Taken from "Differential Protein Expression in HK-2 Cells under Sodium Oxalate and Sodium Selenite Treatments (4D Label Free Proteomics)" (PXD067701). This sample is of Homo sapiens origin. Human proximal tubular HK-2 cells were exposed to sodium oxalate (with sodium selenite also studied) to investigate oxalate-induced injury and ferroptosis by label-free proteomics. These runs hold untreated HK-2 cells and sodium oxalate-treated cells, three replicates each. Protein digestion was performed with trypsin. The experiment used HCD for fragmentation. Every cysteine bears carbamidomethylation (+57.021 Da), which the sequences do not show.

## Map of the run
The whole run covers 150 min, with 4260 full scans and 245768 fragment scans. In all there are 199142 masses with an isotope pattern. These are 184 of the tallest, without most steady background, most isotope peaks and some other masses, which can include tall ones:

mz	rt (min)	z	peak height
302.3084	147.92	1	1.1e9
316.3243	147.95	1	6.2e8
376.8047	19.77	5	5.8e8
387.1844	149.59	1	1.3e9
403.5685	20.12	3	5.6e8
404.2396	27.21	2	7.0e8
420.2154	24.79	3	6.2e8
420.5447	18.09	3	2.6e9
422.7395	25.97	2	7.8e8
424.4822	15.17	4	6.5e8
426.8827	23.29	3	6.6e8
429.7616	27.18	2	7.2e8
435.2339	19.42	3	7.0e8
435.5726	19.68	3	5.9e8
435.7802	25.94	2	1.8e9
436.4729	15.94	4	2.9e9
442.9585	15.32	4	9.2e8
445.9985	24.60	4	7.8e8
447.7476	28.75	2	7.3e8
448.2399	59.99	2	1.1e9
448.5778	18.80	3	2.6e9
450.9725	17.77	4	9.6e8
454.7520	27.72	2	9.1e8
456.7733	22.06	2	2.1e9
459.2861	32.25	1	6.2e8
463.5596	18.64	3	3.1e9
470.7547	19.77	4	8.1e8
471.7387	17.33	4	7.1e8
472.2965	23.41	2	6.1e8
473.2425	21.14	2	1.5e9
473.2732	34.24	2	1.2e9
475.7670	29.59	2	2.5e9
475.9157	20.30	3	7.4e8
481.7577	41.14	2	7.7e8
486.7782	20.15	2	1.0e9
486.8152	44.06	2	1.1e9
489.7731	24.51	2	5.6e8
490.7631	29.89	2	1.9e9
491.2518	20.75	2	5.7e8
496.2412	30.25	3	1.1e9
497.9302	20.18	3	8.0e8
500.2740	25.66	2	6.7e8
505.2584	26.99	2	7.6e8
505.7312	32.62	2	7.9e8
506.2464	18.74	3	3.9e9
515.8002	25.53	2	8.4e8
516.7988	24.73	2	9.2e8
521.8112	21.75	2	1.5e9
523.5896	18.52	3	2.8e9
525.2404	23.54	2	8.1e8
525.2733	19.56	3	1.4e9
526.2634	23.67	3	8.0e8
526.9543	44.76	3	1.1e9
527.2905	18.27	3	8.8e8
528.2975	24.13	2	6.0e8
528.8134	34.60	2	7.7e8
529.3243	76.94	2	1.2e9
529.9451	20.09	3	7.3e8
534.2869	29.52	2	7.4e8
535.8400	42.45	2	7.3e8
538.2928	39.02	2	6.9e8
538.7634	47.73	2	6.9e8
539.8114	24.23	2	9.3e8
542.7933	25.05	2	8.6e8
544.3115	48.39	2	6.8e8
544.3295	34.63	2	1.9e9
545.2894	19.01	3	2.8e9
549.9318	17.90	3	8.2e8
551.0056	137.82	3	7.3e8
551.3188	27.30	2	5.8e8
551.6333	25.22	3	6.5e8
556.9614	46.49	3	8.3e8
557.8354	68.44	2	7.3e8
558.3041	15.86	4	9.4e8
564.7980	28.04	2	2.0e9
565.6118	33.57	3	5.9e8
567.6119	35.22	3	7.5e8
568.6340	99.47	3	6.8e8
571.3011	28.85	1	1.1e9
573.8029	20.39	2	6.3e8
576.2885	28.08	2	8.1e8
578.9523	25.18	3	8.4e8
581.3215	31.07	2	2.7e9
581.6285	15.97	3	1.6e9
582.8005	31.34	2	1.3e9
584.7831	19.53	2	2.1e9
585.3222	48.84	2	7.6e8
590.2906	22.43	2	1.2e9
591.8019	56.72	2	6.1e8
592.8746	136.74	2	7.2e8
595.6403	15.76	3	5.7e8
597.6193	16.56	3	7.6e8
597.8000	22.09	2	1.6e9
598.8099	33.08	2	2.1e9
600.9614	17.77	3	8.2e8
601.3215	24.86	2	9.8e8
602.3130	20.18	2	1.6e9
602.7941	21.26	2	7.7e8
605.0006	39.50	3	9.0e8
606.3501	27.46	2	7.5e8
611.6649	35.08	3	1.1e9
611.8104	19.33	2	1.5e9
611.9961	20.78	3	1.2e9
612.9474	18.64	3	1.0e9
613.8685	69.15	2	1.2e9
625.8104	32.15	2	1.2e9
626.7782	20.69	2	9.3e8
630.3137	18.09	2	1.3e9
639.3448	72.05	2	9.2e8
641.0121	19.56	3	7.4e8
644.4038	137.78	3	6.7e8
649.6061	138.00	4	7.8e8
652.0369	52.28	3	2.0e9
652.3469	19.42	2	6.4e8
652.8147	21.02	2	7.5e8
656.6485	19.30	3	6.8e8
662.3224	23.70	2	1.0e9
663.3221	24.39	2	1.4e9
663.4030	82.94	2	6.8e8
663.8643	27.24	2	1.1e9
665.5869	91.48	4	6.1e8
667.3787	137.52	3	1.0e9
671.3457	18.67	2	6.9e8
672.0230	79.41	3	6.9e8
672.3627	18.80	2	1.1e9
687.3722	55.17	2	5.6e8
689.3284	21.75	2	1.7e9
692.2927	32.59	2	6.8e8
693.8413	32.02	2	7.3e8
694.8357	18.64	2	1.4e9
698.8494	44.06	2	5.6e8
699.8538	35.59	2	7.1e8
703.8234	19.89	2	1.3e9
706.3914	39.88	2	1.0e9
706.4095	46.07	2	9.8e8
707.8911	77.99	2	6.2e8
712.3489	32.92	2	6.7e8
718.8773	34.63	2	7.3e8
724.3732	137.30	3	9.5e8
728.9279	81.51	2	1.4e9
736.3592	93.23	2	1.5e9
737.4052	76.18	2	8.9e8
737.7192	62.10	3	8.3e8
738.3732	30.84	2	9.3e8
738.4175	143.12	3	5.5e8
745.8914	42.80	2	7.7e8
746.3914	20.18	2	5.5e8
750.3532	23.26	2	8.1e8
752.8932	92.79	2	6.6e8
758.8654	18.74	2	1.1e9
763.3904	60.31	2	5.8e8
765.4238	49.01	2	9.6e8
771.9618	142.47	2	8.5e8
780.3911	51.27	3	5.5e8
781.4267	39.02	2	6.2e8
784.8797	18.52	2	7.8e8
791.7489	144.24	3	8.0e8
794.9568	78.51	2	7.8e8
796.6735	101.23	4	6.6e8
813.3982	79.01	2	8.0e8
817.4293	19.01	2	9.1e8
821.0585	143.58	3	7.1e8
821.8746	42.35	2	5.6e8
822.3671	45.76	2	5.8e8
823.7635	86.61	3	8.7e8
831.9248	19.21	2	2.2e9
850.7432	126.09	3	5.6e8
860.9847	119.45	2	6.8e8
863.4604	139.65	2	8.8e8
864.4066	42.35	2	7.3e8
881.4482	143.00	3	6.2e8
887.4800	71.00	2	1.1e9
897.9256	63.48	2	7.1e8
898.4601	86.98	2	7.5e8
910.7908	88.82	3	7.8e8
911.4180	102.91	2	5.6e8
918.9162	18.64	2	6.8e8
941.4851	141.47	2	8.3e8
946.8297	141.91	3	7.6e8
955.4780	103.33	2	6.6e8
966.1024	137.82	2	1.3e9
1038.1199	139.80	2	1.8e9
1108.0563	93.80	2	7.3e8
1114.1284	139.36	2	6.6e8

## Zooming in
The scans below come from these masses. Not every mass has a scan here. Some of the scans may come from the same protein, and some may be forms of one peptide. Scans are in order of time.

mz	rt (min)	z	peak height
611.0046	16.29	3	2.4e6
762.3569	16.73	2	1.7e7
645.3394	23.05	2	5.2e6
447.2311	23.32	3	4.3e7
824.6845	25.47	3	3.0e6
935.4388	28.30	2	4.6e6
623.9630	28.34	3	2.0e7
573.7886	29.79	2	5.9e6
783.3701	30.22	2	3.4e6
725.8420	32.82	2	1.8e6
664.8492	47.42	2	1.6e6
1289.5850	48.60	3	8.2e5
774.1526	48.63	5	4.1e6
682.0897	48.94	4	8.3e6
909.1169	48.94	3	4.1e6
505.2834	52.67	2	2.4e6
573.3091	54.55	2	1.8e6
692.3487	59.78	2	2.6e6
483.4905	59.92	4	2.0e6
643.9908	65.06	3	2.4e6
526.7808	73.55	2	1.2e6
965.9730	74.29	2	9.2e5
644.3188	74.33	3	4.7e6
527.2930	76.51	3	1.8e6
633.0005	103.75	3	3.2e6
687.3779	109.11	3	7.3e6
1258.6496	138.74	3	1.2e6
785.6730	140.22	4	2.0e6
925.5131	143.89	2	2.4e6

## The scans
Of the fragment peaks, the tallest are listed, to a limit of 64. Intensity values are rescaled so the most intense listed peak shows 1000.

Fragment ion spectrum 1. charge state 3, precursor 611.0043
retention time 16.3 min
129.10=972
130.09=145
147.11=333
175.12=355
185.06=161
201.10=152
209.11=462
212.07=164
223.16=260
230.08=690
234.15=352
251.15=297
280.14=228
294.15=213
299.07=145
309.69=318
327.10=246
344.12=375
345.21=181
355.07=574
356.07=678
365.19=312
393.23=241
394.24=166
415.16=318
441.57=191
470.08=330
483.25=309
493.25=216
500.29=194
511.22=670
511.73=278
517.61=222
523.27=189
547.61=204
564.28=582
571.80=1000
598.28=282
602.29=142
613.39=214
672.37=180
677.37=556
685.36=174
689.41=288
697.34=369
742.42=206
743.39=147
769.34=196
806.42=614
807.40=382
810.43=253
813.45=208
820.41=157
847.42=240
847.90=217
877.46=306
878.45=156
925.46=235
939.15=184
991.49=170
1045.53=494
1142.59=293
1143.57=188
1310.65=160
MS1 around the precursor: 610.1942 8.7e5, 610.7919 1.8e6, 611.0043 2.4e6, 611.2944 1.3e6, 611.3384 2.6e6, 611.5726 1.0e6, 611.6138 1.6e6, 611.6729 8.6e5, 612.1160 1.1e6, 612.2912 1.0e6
Proposed sequence: HAAIKPAPPQTEQVESK
Confidence: confident, 99%
Other possibilities: none close
Peak identities: 129.10 y1-H2O, 130.09 y1-NH3, 147.11 y1, 209.11 b2, 234.15 y2, 280.14 b3, 309.69 b6^2, 345.21 b7^2, 393.23 b4, 523.27 y9^2, 571.80 y10^2, 689.41 b7, 820.41 y7, 1045.53 y9, 1142.59 y10, 1310.65 y12

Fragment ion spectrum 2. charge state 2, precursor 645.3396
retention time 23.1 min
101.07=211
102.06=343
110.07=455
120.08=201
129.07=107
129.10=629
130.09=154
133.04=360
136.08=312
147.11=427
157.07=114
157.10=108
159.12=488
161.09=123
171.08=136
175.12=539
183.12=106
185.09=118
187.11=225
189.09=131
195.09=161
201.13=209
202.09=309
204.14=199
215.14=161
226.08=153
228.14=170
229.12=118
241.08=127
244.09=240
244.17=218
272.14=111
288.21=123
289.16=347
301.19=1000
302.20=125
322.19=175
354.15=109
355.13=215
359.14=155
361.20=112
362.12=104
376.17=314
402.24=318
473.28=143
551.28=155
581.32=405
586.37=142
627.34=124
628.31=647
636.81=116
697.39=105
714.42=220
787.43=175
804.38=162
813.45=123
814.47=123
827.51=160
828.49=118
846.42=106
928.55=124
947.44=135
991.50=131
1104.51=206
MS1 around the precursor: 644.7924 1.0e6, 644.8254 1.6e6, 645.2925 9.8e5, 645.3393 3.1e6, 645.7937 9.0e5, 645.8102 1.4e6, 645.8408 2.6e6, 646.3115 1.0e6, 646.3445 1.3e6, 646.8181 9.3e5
Proposed sequence: SNCTIQIATPGK
Confidence: confident, 99%
Other possibilities: none close
Peak identities: 101.07 Imm-Q, 129.10 y1-H2O, 130.09 y1-NH3, 133.04 Imm-C(cam), 147.11 y1, 187.11 y2-NH3, 202.09 b2, 204.14 y2, 301.19 y3, 362.12 b3, 402.24 y4, 473.28 y5, 697.39 y7-NH3, 714.42 y7, 827.51 y8, 928.55 y9

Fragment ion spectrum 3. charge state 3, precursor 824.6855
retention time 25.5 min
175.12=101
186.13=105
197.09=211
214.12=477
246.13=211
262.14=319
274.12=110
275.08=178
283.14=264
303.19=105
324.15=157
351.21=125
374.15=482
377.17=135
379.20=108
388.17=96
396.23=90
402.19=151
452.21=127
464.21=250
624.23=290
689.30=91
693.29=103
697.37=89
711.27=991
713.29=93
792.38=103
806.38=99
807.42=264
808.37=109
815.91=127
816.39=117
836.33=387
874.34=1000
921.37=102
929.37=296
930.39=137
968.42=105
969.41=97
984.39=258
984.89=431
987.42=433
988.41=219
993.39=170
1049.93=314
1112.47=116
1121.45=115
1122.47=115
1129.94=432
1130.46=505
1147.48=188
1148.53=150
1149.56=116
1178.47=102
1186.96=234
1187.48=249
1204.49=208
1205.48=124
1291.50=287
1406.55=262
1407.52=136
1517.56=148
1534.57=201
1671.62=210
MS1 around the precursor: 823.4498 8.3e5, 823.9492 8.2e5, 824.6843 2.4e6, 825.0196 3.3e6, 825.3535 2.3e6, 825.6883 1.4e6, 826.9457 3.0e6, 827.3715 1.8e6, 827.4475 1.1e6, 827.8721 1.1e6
Proposed sequence: VNCIQWHQDSGCLYSCSDDK
Confidence: confident, 99%
Other possibilities: none close
Peak identities: 186.13 a2, 197.09 b2-NH3, 214.12 b2, 246.13 internal CI-CO, 262.14 y2, 274.12 internal CI, 275.08 internal NC, 324.15 internal WH, 374.15 b3, 377.17 y3, 388.17 internal NCI, 402.19 internal CIQ, 452.21 internal QWH, 464.21 y4, 624.23 y5, 711.27 y6, 836.33 y14^2, 874.34 y7, 929.37 y15^2, 969.41 y8-H2O, 984.39 y16-H2O^2, 984.89 y16-NH3^2, 987.42 y8, 993.39 y16^2, 1049.93 y17^2, 1121.45 y18-NH3^2, 1129.94 y18^2, 1178.47 y19-NH3^2, 1186.96 y19^2, 1204.49 y10, 1291.50 y11, 1406.55 y12, 1517.56 y13-NH3, 1534.57 y13, 1671.62 y14

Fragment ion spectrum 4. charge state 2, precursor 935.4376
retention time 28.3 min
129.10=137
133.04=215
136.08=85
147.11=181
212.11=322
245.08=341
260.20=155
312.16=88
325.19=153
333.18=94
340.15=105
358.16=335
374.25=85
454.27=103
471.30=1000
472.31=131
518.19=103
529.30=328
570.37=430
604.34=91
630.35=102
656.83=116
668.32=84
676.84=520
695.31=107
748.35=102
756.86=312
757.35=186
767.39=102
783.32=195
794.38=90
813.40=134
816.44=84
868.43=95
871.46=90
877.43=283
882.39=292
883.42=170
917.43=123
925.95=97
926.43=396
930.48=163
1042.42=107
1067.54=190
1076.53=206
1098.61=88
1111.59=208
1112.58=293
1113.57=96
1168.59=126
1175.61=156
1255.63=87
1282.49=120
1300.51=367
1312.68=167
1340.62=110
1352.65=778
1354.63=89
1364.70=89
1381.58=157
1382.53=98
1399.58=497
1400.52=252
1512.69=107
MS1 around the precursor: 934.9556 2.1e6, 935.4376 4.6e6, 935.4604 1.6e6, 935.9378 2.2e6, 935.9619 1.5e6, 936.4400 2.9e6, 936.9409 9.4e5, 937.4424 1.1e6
Proposed sequence: EDICPSTHNMDVPNIK
Confidence: confident, 99%
Other possibilities: none close
Peak identities: 129.10 y1-H2O, 133.04 Imm-C(cam), 147.11 y1, 212.11 internal PN, 245.08 b2, 260.20 y2, 312.16 internal DVP, 325.19 internal PNI, 340.15 b3-H2O, 358.16 b3, 374.25 y3, 454.27 y4-NH3, 471.30 y4, 518.19 b4, 570.37 y5, 668.32 y12-NH3^2, 676.84 y12^2, 748.35 y13-NH3^2, 756.86 y13^2, 813.40 y14^2, 816.44 y7, 926.43 prec-H2O^2, 930.48 y8, 1067.54 y9, 1168.59 y10, 1255.63 y11, 1282.49 b11-H2O, 1300.51 b11, 1381.58 b12-H2O, 1382.53 b12-NH3, 1399.58 b12, 1512.69 y13

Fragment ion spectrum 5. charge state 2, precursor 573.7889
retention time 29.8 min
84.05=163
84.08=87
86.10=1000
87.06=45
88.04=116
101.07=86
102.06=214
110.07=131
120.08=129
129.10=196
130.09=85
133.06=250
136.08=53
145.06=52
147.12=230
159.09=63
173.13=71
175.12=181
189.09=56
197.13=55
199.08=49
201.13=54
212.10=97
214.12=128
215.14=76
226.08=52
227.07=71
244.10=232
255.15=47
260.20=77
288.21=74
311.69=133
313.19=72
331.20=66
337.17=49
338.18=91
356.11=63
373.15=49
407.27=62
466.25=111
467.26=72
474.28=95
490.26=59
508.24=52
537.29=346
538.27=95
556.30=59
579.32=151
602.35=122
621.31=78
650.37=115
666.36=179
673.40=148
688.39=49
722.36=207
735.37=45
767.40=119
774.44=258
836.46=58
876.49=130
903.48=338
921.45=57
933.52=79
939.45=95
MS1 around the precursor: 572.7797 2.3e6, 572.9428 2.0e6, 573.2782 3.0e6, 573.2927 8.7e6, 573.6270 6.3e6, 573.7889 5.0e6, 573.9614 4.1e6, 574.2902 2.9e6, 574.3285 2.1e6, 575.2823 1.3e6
Proposed sequence: DQETAQWLR
Confidence: confident, 99%
Other possibilities: none close
Peak identities: 84.05 Imm-E-H2O, 86.10 Imm-L/I, 88.04 a1, 101.07 Imm-Q, 102.06 Imm-E, 159.09 Imm-W, 175.12 y1, 226.08 b2-H2O, 227.07 b2-NH3, 244.10 b2, 288.21 y2, 356.11 b3-NH3, 474.28 y3, 602.35 y4, 673.40 y5, 774.44 y6, 903.48 y7

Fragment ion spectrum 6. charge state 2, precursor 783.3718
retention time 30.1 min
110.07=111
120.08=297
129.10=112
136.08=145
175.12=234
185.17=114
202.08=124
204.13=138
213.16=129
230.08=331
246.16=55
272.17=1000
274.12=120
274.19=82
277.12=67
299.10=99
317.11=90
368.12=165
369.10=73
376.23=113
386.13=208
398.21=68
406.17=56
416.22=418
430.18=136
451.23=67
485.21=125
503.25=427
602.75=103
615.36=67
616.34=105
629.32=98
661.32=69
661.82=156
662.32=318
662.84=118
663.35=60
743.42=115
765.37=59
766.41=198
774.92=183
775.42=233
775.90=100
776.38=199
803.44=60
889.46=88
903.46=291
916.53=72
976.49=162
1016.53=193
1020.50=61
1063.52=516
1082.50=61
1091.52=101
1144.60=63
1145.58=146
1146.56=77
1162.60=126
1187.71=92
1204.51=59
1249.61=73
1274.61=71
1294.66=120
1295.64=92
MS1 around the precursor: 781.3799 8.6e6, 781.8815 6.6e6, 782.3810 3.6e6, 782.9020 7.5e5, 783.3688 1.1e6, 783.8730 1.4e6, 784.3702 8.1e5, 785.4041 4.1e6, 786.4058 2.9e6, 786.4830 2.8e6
Proposed sequence: DNSSVSSLCISPDGK
Confidence: confident, 99%
Other possibilities: none close
Peak identities: 129.10 y1-H2O, 202.08 a2, 204.13 y2, 230.08 b2, 299.10 b3-H2O, 317.11 b3, 386.13 b4-H2O, 398.21 y4-H2O, 416.22 y4, 485.21 b5-H2O, 503.25 y5, 616.34 y6, 776.38 y7, 889.46 y8, 976.49 y9, 1063.52 y10, 1144.60 y11-H2O, 1145.58 y11-NH3, 1162.60 y11, 1249.61 y12

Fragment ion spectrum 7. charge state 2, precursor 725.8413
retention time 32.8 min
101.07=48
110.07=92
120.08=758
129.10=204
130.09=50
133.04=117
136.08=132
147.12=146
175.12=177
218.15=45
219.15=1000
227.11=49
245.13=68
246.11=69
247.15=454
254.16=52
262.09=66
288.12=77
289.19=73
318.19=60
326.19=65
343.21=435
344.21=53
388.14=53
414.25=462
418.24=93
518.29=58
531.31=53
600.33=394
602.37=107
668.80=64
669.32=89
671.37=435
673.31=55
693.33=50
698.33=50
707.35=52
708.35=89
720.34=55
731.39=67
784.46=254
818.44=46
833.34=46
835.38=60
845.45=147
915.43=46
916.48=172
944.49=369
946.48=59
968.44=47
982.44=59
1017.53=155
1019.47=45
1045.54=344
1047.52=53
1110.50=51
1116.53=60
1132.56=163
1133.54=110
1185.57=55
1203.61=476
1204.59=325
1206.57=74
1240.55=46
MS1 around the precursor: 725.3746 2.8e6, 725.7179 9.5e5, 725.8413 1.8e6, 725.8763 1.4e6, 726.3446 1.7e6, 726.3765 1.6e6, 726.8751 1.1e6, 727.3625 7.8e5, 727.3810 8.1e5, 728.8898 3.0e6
Proposed sequence: SGTCTCLAWAPAR
Confidence: confident, 99%
Other possibilities: none close
Peak identities: 133.04 Imm-C(cam), 175.12 y1, 246.11 b3, 326.19 y3-NH3, 343.21 y3, 388.14 b4-H2O, 414.25 y4, 600.33 y5, 671.37 y6, 784.46 y7, 833.34 b8-H2O, 944.49 y8, 1045.54 y9

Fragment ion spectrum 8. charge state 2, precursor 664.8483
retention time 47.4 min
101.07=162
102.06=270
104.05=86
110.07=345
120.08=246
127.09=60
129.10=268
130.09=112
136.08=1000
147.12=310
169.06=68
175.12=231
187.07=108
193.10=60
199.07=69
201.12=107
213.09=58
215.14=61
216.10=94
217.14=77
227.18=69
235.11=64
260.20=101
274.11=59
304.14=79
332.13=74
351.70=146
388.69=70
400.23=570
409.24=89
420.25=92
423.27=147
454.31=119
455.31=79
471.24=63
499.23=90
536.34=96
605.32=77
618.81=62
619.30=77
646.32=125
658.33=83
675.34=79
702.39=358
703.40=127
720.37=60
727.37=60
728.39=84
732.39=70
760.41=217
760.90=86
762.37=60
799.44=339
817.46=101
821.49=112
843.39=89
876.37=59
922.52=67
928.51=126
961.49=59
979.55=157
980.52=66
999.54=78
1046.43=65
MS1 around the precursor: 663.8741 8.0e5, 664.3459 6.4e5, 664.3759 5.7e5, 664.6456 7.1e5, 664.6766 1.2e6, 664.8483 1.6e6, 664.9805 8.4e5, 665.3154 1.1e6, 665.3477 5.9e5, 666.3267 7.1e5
Proposed sequence: EGYGTDAVIYIK
Confidence: confident, 99%
Other possibilities: none close
Peak identities: 102.06 a1, 129.10 y1-H2O, 130.09 y1-NH3, 136.08 Imm-Y, 147.12 y1, 169.06 b2-H2O, 187.07 b2, 260.20 y2, 332.13 b3-H2O, 423.27 y3, 536.34 y4, 821.49 y7, 922.52 y8, 979.55 y9

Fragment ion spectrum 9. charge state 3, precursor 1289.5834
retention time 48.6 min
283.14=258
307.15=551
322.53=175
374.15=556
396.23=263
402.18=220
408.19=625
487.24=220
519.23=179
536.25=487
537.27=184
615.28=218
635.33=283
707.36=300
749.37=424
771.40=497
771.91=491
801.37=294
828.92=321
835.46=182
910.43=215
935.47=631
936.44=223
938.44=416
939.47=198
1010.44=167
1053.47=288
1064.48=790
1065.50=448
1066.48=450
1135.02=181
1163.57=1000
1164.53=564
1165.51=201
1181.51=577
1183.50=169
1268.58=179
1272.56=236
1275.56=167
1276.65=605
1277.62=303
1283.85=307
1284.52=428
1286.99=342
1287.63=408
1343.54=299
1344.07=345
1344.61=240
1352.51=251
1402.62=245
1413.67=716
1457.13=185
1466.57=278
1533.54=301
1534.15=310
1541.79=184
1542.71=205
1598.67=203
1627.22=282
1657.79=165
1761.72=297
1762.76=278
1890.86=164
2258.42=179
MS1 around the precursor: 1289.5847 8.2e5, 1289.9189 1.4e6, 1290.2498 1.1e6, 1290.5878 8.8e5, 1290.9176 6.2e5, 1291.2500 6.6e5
Proposed sequence: VNCIQWHQDSGCLYSCSDDKHIVEWNVQTCK
Confidence: confident, 99%
Other possibilities: none close
Peak identities: 307.15 y2, 374.15 b3, 402.18 internal CIQ, 408.19 y3, 487.24 b4, 536.25 y4, 615.28 b5, 635.33 y5, 707.36 y11^2, 749.37 y6, 771.40 y12^2, 801.37 b6, 828.92 y13^2, 938.44 b7, 1053.47 y17^2, 1064.48 y8, 1066.48 b8, 1135.02 y18^2, 1163.57 y9, 1181.51 b9, 1276.65 y10, 1343.54 b22-H2O^2, 1344.07 b22-NH3^2, 1413.67 y11, 1541.79 y12, 1598.67 b13, 1761.72 b14

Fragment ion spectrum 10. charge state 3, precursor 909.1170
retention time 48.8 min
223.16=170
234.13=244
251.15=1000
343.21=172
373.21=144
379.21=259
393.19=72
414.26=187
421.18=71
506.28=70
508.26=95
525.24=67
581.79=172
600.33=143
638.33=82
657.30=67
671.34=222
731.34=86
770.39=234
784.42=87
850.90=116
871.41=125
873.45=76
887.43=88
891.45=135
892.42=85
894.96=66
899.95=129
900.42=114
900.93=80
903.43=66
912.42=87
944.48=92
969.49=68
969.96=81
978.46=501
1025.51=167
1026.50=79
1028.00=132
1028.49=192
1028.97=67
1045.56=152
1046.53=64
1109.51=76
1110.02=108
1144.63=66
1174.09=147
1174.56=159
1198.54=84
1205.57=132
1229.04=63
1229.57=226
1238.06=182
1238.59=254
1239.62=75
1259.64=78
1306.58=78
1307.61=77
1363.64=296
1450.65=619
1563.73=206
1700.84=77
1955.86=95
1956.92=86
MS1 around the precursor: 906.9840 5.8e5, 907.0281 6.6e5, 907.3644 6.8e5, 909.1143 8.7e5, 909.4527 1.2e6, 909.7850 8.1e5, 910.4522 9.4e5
Relative to scan 7, the neutral mass is about 1274.66 Da heavier. Shared peaks include scan 7's y3, y5 and y8.
Proposed sequence: LHQEYVPSAHLSGTCTCLAWAPAR
Confidence: confident, 99%
Other possibilities: none close
Peak identities: 223.16 a2, 251.15 b2, 343.21 y3, 379.21 b3, 393.19 internal PSAH, 506.28 internal PSAHL, 508.26 b4, 581.79 b10^2, 600.33 y5, 638.33 b11^2, 770.39 b6, 850.90 y15^2, 871.41 y23^3, 903.43 prec-NH3^3, 944.48 y8, 969.96 y18-NH3^2, 978.46 y18^2, 1025.51 b9, 1028.00 y19^2, 1028.49 y9-NH3, 1205.57 y10, 1229.57 y22-NH3^2, 1238.06 y22^2, 1306.58 y11, 1363.64 y12, 1450.65 y13, 1563.73 y14

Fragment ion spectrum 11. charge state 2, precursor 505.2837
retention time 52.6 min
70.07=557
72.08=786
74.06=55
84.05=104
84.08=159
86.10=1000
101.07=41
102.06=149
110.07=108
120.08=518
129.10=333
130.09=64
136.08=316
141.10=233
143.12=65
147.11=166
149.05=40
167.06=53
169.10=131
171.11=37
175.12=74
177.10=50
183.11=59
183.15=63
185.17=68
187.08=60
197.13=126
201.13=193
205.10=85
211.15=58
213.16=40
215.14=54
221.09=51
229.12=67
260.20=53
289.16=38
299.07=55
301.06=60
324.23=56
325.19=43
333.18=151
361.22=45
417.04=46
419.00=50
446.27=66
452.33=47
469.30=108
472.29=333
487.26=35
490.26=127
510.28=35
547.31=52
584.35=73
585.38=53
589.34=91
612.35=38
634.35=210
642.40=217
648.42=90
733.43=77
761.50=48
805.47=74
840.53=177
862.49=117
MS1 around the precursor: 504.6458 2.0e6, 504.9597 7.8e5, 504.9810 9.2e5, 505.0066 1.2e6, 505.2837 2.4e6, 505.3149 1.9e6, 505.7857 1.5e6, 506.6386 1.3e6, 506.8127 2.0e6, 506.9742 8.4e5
Proposed sequence: FGYGLPISR
Confidence: probable, 90%
Other possibilities: none close
Peak identities: 70.07 Imm-P, 86.10 Imm-L/I, 120.08 Imm-F, 136.08 Imm-Y, 175.12 y1, 177.10 a2, 205.10 b2, 324.23 internal LPI, 472.29 y4, 585.38 y5, 642.40 y6, 805.47 y7, 862.49 y8

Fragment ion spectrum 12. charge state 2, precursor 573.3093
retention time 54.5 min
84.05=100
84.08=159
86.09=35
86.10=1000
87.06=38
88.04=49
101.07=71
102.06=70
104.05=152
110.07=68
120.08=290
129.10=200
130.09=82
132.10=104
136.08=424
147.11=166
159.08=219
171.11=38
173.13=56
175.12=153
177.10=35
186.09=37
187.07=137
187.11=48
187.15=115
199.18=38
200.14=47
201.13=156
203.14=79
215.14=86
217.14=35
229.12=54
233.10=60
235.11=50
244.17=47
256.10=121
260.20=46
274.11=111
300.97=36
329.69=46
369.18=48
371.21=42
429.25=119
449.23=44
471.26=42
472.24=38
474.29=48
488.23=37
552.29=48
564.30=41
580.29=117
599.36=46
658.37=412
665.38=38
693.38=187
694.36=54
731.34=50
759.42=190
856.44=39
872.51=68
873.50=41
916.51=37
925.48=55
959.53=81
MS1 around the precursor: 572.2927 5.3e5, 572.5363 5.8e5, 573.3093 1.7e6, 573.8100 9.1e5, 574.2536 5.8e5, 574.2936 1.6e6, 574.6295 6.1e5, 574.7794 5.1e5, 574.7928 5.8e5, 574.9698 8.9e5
Proposed sequence: DASLTPWTVR
Confidence: confident, 99%
Other possibilities: none close
Peak identities: 86.10 Imm-L/I, 88.04 a1, 159.08 a2, 173.13 internal SL-CO, 175.12 y1, 187.07 b2, 187.15 internal LT-CO, 201.13 internal SL, 215.14 internal LT, 256.10 b3-H2O, 274.11 b3, 329.69 y5^2, 369.18 b4-H2O, 371.21 y6-H2O^2, 471.26 y8-H2O^2, 564.30 prec-H2O^2, 658.37 y5, 759.42 y6, 872.51 y7, 959.53 y8

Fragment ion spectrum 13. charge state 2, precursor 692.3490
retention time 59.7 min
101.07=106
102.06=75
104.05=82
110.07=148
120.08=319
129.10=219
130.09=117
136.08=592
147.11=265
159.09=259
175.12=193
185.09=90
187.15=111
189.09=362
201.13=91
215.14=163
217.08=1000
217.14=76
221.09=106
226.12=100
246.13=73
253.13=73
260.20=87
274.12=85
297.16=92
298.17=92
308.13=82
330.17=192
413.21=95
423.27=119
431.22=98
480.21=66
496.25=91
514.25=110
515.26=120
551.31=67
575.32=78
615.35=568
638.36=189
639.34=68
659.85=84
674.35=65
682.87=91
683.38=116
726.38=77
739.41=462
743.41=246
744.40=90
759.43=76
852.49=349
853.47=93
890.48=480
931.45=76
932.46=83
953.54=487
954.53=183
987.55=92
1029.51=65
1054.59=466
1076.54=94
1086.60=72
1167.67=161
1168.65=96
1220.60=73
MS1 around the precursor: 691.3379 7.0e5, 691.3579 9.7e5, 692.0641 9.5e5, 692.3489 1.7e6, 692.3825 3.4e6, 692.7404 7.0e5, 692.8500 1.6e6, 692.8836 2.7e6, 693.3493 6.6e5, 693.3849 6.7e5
Proposed sequence: YGSWFQPTIER
Confidence: confident, 99%
Other possibilities: none close
Peak identities: 101.07 Imm-Q, 102.06 Imm-E, 120.08 Imm-F, 136.08 Imm-Y, 159.09 Imm-W, 175.12 y1, 221.09 b2, 308.13 b3, 615.35 y5, 726.38 y6-NH3, 743.41 y6, 890.48 y7, 1076.54 y8, 1220.60 y10

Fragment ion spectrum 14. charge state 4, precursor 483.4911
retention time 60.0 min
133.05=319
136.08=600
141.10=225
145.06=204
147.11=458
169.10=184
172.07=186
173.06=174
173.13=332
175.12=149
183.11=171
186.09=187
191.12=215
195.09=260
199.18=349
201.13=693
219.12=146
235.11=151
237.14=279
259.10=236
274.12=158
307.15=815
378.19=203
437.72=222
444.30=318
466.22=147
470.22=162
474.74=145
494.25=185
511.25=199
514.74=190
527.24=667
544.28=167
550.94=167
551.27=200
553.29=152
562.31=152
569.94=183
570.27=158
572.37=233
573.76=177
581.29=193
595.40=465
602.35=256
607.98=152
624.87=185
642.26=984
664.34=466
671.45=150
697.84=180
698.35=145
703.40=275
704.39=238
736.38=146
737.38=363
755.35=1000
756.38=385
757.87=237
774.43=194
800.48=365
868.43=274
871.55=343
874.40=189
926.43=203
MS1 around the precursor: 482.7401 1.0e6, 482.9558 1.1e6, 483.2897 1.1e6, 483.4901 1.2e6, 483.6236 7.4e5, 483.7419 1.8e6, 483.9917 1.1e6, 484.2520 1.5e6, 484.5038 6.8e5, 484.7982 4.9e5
Proposed sequence: DGQVHLFEHILN[Deamidated]GYCK
Confidence: confident, 99%
Other possibilities: none close
Peak identities: 133.05 Imm-C(cam), 136.08 Imm-Y, 145.06 a2, 147.11 y1, 173.06 b2, 307.15 y2, 470.22 y3, 511.25 y12^3, 527.24 y4, 544.28 y13^3, 642.26 y5, 697.84 y11^2, 755.35 y6, 757.87 y12-NH3^2, 868.43 y7, 926.43 b8

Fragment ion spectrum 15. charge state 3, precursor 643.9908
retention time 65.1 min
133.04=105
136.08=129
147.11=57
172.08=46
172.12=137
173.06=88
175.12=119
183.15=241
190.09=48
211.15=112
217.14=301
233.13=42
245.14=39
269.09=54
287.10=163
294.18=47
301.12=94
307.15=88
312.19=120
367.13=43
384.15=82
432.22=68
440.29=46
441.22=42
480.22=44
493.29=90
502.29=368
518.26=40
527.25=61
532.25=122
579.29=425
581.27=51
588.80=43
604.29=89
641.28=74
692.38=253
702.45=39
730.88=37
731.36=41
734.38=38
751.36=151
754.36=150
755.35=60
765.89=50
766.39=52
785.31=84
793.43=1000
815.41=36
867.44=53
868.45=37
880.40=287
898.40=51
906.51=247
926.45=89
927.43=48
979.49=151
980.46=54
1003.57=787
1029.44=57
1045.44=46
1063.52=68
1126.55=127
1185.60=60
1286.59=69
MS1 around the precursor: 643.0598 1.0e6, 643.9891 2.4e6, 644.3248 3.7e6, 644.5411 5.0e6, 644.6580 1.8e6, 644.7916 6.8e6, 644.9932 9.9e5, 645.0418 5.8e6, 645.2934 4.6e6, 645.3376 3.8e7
Compared with scan 14, the neutral mass is about 0.98 Da lighter. The peaks in common include that scan's b2, b8, y1 and y2. Moved by the same mass: that scan's y5 to 641.28, y6 to 754.36, y7 to 867.44.
Proposed sequence: DGQVHLFEHILNGYCK
Confidence: probable, 90%
Other possibilities: none close
Peak identities: 133.04 Imm-C(cam), 136.08 Imm-Y, 147.11 y1, 173.06 b2, 301.12 b3, 307.15 y2, 532.25 b9^2, 588.80 b10^2, 641.28 y5, 730.88 b13^2, 754.36 y6, 765.89 y12^2, 766.39 y12^2+i, 815.41 y13^2, 867.44 y7, 926.45 b8, 1063.52 b9

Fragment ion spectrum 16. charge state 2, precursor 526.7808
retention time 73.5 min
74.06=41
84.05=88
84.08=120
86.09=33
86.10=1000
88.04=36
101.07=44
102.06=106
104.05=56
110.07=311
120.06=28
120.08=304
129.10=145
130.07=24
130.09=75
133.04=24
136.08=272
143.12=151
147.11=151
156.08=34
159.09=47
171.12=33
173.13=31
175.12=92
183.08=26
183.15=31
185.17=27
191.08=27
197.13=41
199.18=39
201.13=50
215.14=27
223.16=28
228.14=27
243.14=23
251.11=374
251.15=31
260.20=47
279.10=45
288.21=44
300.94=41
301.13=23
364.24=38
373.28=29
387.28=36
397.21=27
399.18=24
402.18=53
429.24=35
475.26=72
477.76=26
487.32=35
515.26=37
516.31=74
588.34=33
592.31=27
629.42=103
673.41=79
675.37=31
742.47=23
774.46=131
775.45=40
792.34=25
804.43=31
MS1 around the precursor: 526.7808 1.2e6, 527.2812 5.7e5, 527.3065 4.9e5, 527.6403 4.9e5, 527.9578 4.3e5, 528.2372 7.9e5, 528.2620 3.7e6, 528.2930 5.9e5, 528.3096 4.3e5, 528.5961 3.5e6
Proposed sequence: DYTWNLLK
Confidence: probable, 90%
Other possibilities: none close
Peak identities: 74.06 Imm-T, 84.08 Imm-K-NH3, 86.10 Imm-L/I, 88.04 a1, 129.10 y1-H2O, 130.09 y1-NH3, 136.08 Imm-Y, 147.11 y1, 159.09 Imm-W, 228.14 internal NL, 251.11 a2, 260.20 y2, 279.10 b2, 301.13 internal WN, 373.28 y3, 402.18 internal TWN, 487.32 y4, 673.41 y5, 774.46 y6

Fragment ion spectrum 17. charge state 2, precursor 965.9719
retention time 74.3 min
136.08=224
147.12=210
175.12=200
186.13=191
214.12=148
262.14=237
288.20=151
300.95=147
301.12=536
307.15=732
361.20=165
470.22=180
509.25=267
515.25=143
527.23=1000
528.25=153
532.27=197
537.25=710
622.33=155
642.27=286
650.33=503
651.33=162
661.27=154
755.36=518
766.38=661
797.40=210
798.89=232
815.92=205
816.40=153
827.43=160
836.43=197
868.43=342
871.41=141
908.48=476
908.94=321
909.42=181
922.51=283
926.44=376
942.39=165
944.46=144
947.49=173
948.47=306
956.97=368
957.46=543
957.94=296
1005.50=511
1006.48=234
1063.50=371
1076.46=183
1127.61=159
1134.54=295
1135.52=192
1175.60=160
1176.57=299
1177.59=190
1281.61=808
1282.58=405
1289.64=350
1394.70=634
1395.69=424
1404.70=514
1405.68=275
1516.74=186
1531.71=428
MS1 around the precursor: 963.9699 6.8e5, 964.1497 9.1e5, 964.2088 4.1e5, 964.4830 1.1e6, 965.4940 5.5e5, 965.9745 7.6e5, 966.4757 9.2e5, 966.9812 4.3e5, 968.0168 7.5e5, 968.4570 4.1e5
Same neutral mass as scan 14, in a different charge state, but 14 min later. Recurring here: that scan's b8, y1, y2, y3, y4, y5, y6 and y7.
Proposed sequence: DGQVHLFEHILN[Deamidated]GYCK
Confidence: confident, 99%
Other possibilities: none close
Peak identities: 136.08 Imm-Y, 147.12 y1, 301.12 b3, 307.15 y2, 470.22 y3, 509.25 a5, 527.23 y4, 537.25 b5, 622.33 a6, 642.27 y5, 650.33 b6, 755.36 y6, 766.38 y12^2, 797.40 b7, 815.92 y13^2, 868.43 y7, 871.41 y14-NH3^2, 909.42 b8-NH3, 926.44 b8, 956.97 prec-H2O^2, 957.46 prec-NH3^2, 1005.50 y8, 1063.50 b9, 1134.54 y9, 1176.57 b10, 1281.61 y10, 1289.64 b11, 1394.70 y11, 1404.70 b12, 1531.71 y12

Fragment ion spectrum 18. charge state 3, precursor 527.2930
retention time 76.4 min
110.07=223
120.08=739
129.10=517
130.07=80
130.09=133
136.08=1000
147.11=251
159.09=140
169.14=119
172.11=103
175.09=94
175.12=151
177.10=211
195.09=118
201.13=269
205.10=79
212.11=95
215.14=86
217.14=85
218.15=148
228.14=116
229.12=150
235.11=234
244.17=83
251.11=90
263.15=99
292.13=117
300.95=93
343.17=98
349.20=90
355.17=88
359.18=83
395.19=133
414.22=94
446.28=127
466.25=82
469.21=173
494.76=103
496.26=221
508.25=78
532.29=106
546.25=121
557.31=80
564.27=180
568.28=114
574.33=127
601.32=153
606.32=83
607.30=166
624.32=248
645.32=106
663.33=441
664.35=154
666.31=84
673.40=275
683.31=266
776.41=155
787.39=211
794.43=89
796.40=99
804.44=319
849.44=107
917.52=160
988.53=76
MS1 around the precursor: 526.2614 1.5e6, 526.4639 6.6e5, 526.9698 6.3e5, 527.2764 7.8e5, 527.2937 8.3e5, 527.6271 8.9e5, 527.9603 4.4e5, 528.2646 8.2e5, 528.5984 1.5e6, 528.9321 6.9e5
Proposed sequence: GHPNSAVLMVQWLK
Confidence: confident, 99%
Other possibilities: none close
Peak identities: 110.07 Imm-H, 129.10 y1-H2O, 130.09 y1-NH3, 147.11 y1, 159.09 Imm-W, 195.09 b2, 414.22 internal VQW, 446.28 y3, 494.76 b10-H2O^2, 557.31 y4-NH3, 574.33 y4, 645.32 b7-H2O, 663.33 b7, 673.40 y5, 776.41 b8, 804.44 y6, 917.52 y7

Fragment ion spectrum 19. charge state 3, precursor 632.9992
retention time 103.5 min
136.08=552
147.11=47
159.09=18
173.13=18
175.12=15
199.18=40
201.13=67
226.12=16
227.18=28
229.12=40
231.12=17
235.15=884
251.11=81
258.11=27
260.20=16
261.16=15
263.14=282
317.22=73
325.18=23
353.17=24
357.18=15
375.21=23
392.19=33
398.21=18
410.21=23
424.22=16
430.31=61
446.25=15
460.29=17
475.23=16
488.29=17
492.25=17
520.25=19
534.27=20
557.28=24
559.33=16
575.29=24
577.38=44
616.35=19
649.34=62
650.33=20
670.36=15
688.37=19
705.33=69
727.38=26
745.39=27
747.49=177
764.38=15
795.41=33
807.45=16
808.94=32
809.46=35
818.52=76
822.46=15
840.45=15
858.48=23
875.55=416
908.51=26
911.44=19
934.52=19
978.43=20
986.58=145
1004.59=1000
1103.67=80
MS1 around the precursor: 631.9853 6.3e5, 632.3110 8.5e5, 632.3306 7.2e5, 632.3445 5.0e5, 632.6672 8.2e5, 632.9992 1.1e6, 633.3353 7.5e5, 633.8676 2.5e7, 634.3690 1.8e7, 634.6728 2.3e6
Proposed sequence: unknown

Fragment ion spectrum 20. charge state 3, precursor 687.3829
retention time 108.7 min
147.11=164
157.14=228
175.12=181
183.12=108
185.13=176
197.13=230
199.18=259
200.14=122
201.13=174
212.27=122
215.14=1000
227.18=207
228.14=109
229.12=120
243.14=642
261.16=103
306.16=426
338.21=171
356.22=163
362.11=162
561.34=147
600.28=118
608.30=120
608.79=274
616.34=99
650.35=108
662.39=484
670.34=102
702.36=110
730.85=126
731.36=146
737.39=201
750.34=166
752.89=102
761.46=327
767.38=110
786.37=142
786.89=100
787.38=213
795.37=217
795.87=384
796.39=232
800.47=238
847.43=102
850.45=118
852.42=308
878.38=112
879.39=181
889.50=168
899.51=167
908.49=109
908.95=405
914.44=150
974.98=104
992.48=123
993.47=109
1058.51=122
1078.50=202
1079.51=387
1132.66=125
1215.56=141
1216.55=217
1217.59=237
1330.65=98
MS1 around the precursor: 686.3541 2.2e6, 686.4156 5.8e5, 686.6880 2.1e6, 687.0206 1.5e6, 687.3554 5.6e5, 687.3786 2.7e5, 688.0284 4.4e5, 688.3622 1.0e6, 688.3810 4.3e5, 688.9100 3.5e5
Proposed sequence: ILDQPYDVNLQVTSVLSR
Confidence: probable, 90%
Other possibilities: none close
Peak identities: 175.12 y1, 199.18 a2, 227.18 b2, 561.34 y5, 662.39 y6, 761.46 y7, 908.95 y16-NH3^2, 1058.51 b9
Another precursor seems to contribute: EILLEMIHSIQNSQDMR, 3+, precursor 686.35. Ions: 243.14 b2, 306.16 y2, 356.22 b3, 878.38 y7, 1078.50 y9, 1215.56 y10

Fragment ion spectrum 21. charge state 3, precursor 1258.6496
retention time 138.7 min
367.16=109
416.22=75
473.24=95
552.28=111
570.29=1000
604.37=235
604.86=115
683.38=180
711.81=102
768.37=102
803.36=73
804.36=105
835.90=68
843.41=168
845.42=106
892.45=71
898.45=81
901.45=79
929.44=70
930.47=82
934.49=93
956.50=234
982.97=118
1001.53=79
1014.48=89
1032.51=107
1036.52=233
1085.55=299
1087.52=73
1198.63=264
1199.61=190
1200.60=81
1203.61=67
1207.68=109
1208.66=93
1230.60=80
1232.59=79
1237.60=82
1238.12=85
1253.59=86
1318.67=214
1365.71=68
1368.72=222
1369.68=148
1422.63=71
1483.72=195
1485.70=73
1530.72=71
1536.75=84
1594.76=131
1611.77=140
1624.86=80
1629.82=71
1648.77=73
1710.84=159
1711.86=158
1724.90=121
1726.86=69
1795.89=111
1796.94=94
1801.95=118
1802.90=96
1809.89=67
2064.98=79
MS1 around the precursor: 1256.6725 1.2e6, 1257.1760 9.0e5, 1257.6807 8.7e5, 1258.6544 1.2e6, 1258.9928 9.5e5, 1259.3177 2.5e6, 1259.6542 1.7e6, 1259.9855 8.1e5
Proposed sequence: LGQGDYVFRPGQPDASIYVVQDGLLELCLPGPDGK
Confidence: probable, 90%
Other possibilities: none close
Peak identities: 367.16 internal PGPD, 416.22 y4, 473.24 y5, 552.28 y6-H2O, 570.29 y6, 683.38 y7, 835.90 b16-H2O^2, 843.41 y8, 892.45 b17-H2O^2, 901.45 b17^2, 956.50 y9, 982.97 b18^2, 1032.51 b19^2, 1036.52 b9, 1085.55 y10, 1198.63 y11, 1203.61 b22^2, 1318.67 b12, 1368.72 y13, 1369.68 y26^2, 1483.72 y14, 1530.72 b14, 1594.76 y15-NH3, 1710.84 y16

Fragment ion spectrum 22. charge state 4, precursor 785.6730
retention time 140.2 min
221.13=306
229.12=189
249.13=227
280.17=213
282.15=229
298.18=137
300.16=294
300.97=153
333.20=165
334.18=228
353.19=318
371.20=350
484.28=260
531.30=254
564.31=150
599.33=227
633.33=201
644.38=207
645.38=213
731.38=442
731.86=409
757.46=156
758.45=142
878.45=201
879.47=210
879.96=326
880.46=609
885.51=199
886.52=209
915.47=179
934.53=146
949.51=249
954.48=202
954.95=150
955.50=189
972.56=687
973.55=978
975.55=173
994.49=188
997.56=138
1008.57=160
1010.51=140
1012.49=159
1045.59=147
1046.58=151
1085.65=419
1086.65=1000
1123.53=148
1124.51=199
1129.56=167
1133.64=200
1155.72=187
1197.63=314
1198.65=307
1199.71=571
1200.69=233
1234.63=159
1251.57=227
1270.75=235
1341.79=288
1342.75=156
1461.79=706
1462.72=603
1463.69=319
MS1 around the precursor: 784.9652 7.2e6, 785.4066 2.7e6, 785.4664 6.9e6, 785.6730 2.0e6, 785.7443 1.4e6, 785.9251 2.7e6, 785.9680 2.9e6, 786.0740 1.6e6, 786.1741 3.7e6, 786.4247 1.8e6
Proposed sequence: FTSILQHAVEALAPSLPLQEDFVYHWK
Confidence: probable, 90%
Other possibilities: none close
Peak identities: 221.13 a2, 249.13 b2, 280.17 internal PSL-H2O, 282.15 internal AVE-H2O, 298.18 internal PSL, 300.16 internal AVE, 333.20 y2, 371.20 internal LQE, 599.33 b11^2, 633.33 y4, 731.38 b14-NH3^2, 879.47 b17-H2O^2, 879.96 y14^2, 880.46 b8-H2O, 915.47 y15^2, 994.49 y7, 997.56 b9, 1123.53 y8, 1197.63 b11, 1251.57 y9, 1461.79 b14-NH3

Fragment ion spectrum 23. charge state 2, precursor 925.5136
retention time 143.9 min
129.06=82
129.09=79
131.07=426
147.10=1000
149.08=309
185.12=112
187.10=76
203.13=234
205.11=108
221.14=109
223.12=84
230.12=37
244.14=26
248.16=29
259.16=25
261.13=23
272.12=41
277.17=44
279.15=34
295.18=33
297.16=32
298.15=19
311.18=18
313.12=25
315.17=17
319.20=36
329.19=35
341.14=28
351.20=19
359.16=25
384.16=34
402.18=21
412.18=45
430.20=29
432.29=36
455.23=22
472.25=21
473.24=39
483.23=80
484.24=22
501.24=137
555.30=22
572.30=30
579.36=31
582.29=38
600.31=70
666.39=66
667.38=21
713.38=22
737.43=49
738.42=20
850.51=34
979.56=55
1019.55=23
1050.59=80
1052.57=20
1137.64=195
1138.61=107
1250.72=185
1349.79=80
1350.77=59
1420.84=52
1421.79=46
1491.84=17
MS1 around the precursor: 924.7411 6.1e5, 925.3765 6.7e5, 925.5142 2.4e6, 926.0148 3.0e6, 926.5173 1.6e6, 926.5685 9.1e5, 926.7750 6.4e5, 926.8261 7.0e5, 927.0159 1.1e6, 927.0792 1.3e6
Proposed sequence: DGVSAAVISAELASFLATK
Confidence: confident, 99%
Other possibilities: none close
Peak identities: 230.12 internal SAA, 244.14 a3, 248.16 y2, 272.12 b3, 319.20 y3, 329.19 internal VSAA, 341.14 b4-H2O, 359.16 b4, 412.18 b5-H2O, 430.20 b5, 432.29 y4, 473.24 a6, 483.23 b6-H2O, 501.24 b6, 579.36 y5, 582.29 b7-H2O, 600.31 b7, 666.39 y6, 713.38 b8, 737.43 y7, 850.51 y8, 979.56 y9, 1050.59 y10, 1137.64 y11, 1250.72 y12, 1349.79 y13, 1420.84 y14, 1491.84 y15

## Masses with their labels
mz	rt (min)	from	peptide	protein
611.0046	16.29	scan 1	HAAIKPAPPQTEQVESK	WDR43
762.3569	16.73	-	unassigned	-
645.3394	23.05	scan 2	SNCTIQIATPGK	WDR43
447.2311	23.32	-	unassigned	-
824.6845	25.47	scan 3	VNCIQWHQDSGCLYSCSDDK	WDR43
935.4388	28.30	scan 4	EDICPSTHNMDVPNIK	EIF5A (or a close relative)
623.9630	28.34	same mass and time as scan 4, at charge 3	EDICPSTHNMDVPNIK	EIF5A (or a close relative)
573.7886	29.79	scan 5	DQETAQWLR	PGM2
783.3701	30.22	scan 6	DNSSVSSLCISPDGK	WDR43
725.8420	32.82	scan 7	SGTCTCLAWAPAR	WDR43
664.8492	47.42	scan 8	EGYGTDAVIYIK	PDK1
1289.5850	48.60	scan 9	VNCIQWHQDSGCLYSCSDDKHIVEWNVQTCK	WDR43
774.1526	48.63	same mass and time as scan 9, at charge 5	VNCIQWHQDSGCLYSCSDDKHIVEWNVQTCK	WDR43
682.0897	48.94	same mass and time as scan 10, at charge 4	LHQEYVPSAHLSGTCTCLAWAPAR	WDR43
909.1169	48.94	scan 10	LHQEYVPSAHLSGTCTCLAWAPAR	WDR43
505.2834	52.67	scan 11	FGYGLPISR	PDK1 (or a close relative)
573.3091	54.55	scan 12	DASLTPWTVR	PNPLA6
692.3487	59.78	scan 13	YGSWFQPTIER	WDR43
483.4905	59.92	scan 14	DGQVHLFEHILN[Deamidated]GYCK	WDR43
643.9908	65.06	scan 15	DGQVHLFEHILNGYCK	WDR43
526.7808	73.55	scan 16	DYTWNLLK	PTPN12
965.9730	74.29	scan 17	DGQVHLFEHILN[Deamidated]GYCK	WDR43
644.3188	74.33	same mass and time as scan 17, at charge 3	DGQVHLFEHILN[Deamidated]GYCK	WDR43
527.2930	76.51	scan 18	GHPNSAVLMVQWLK	WDR43
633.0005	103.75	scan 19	unassigned	-
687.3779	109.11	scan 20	ILDQPYDVNLQVTSVLSR	FHIP2A
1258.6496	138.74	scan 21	LGQGDYVFRPGQPDASIYVVQDGLLELCLPGPDGK	PNPLA6
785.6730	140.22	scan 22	FTSILQHAVEALAPSLPLQEDFVYHWK	FHIP2A
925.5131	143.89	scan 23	DGVSAAVISAELASFLATK	PGM2

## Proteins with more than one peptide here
- Scans 1, 2, 3, 6, 7, 9, 10, 13, 14, 15, 17 and 18: 10 peptides of WD repeat-containing protein 43 (WDR43, Q15061). These scans cover residues 48-71, 129-159, 167-181, 293-308, 313-324, 351-361, 412-428 and 515-528 of its 677 residues.
- Scans 5 and 23: 2 peptides of Phosphopentomutase (PGM2, Q96G03). These scans cover residues 16-24 and 439-457 of its 612 residues.
- Scans 8 and 11: 2 peptides of [Pyruvate dehydrogenase (acetyl-transferring)] kinase isozyme 1, mitochondrial (PDK1, Q15118). These scans cover residues 355-363 and 379-390 of its 436 residues. 1 of the peptides could also come from a close relative.
- Scans 12 and 21: 2 peptides of Patatin-like phospholipase domain-containing protein 6 (PNPLA6, Q8IY17). These scans cover residues 216-250 and 857-866 of its 1375 residues.
- Scans 20 and 22: 2 peptides of FHF complex subunit HOOK interacting protein 2A (FHIP2A, Q5W0V3). These scans cover residues 5-31 and 646-663 of its 765 residues.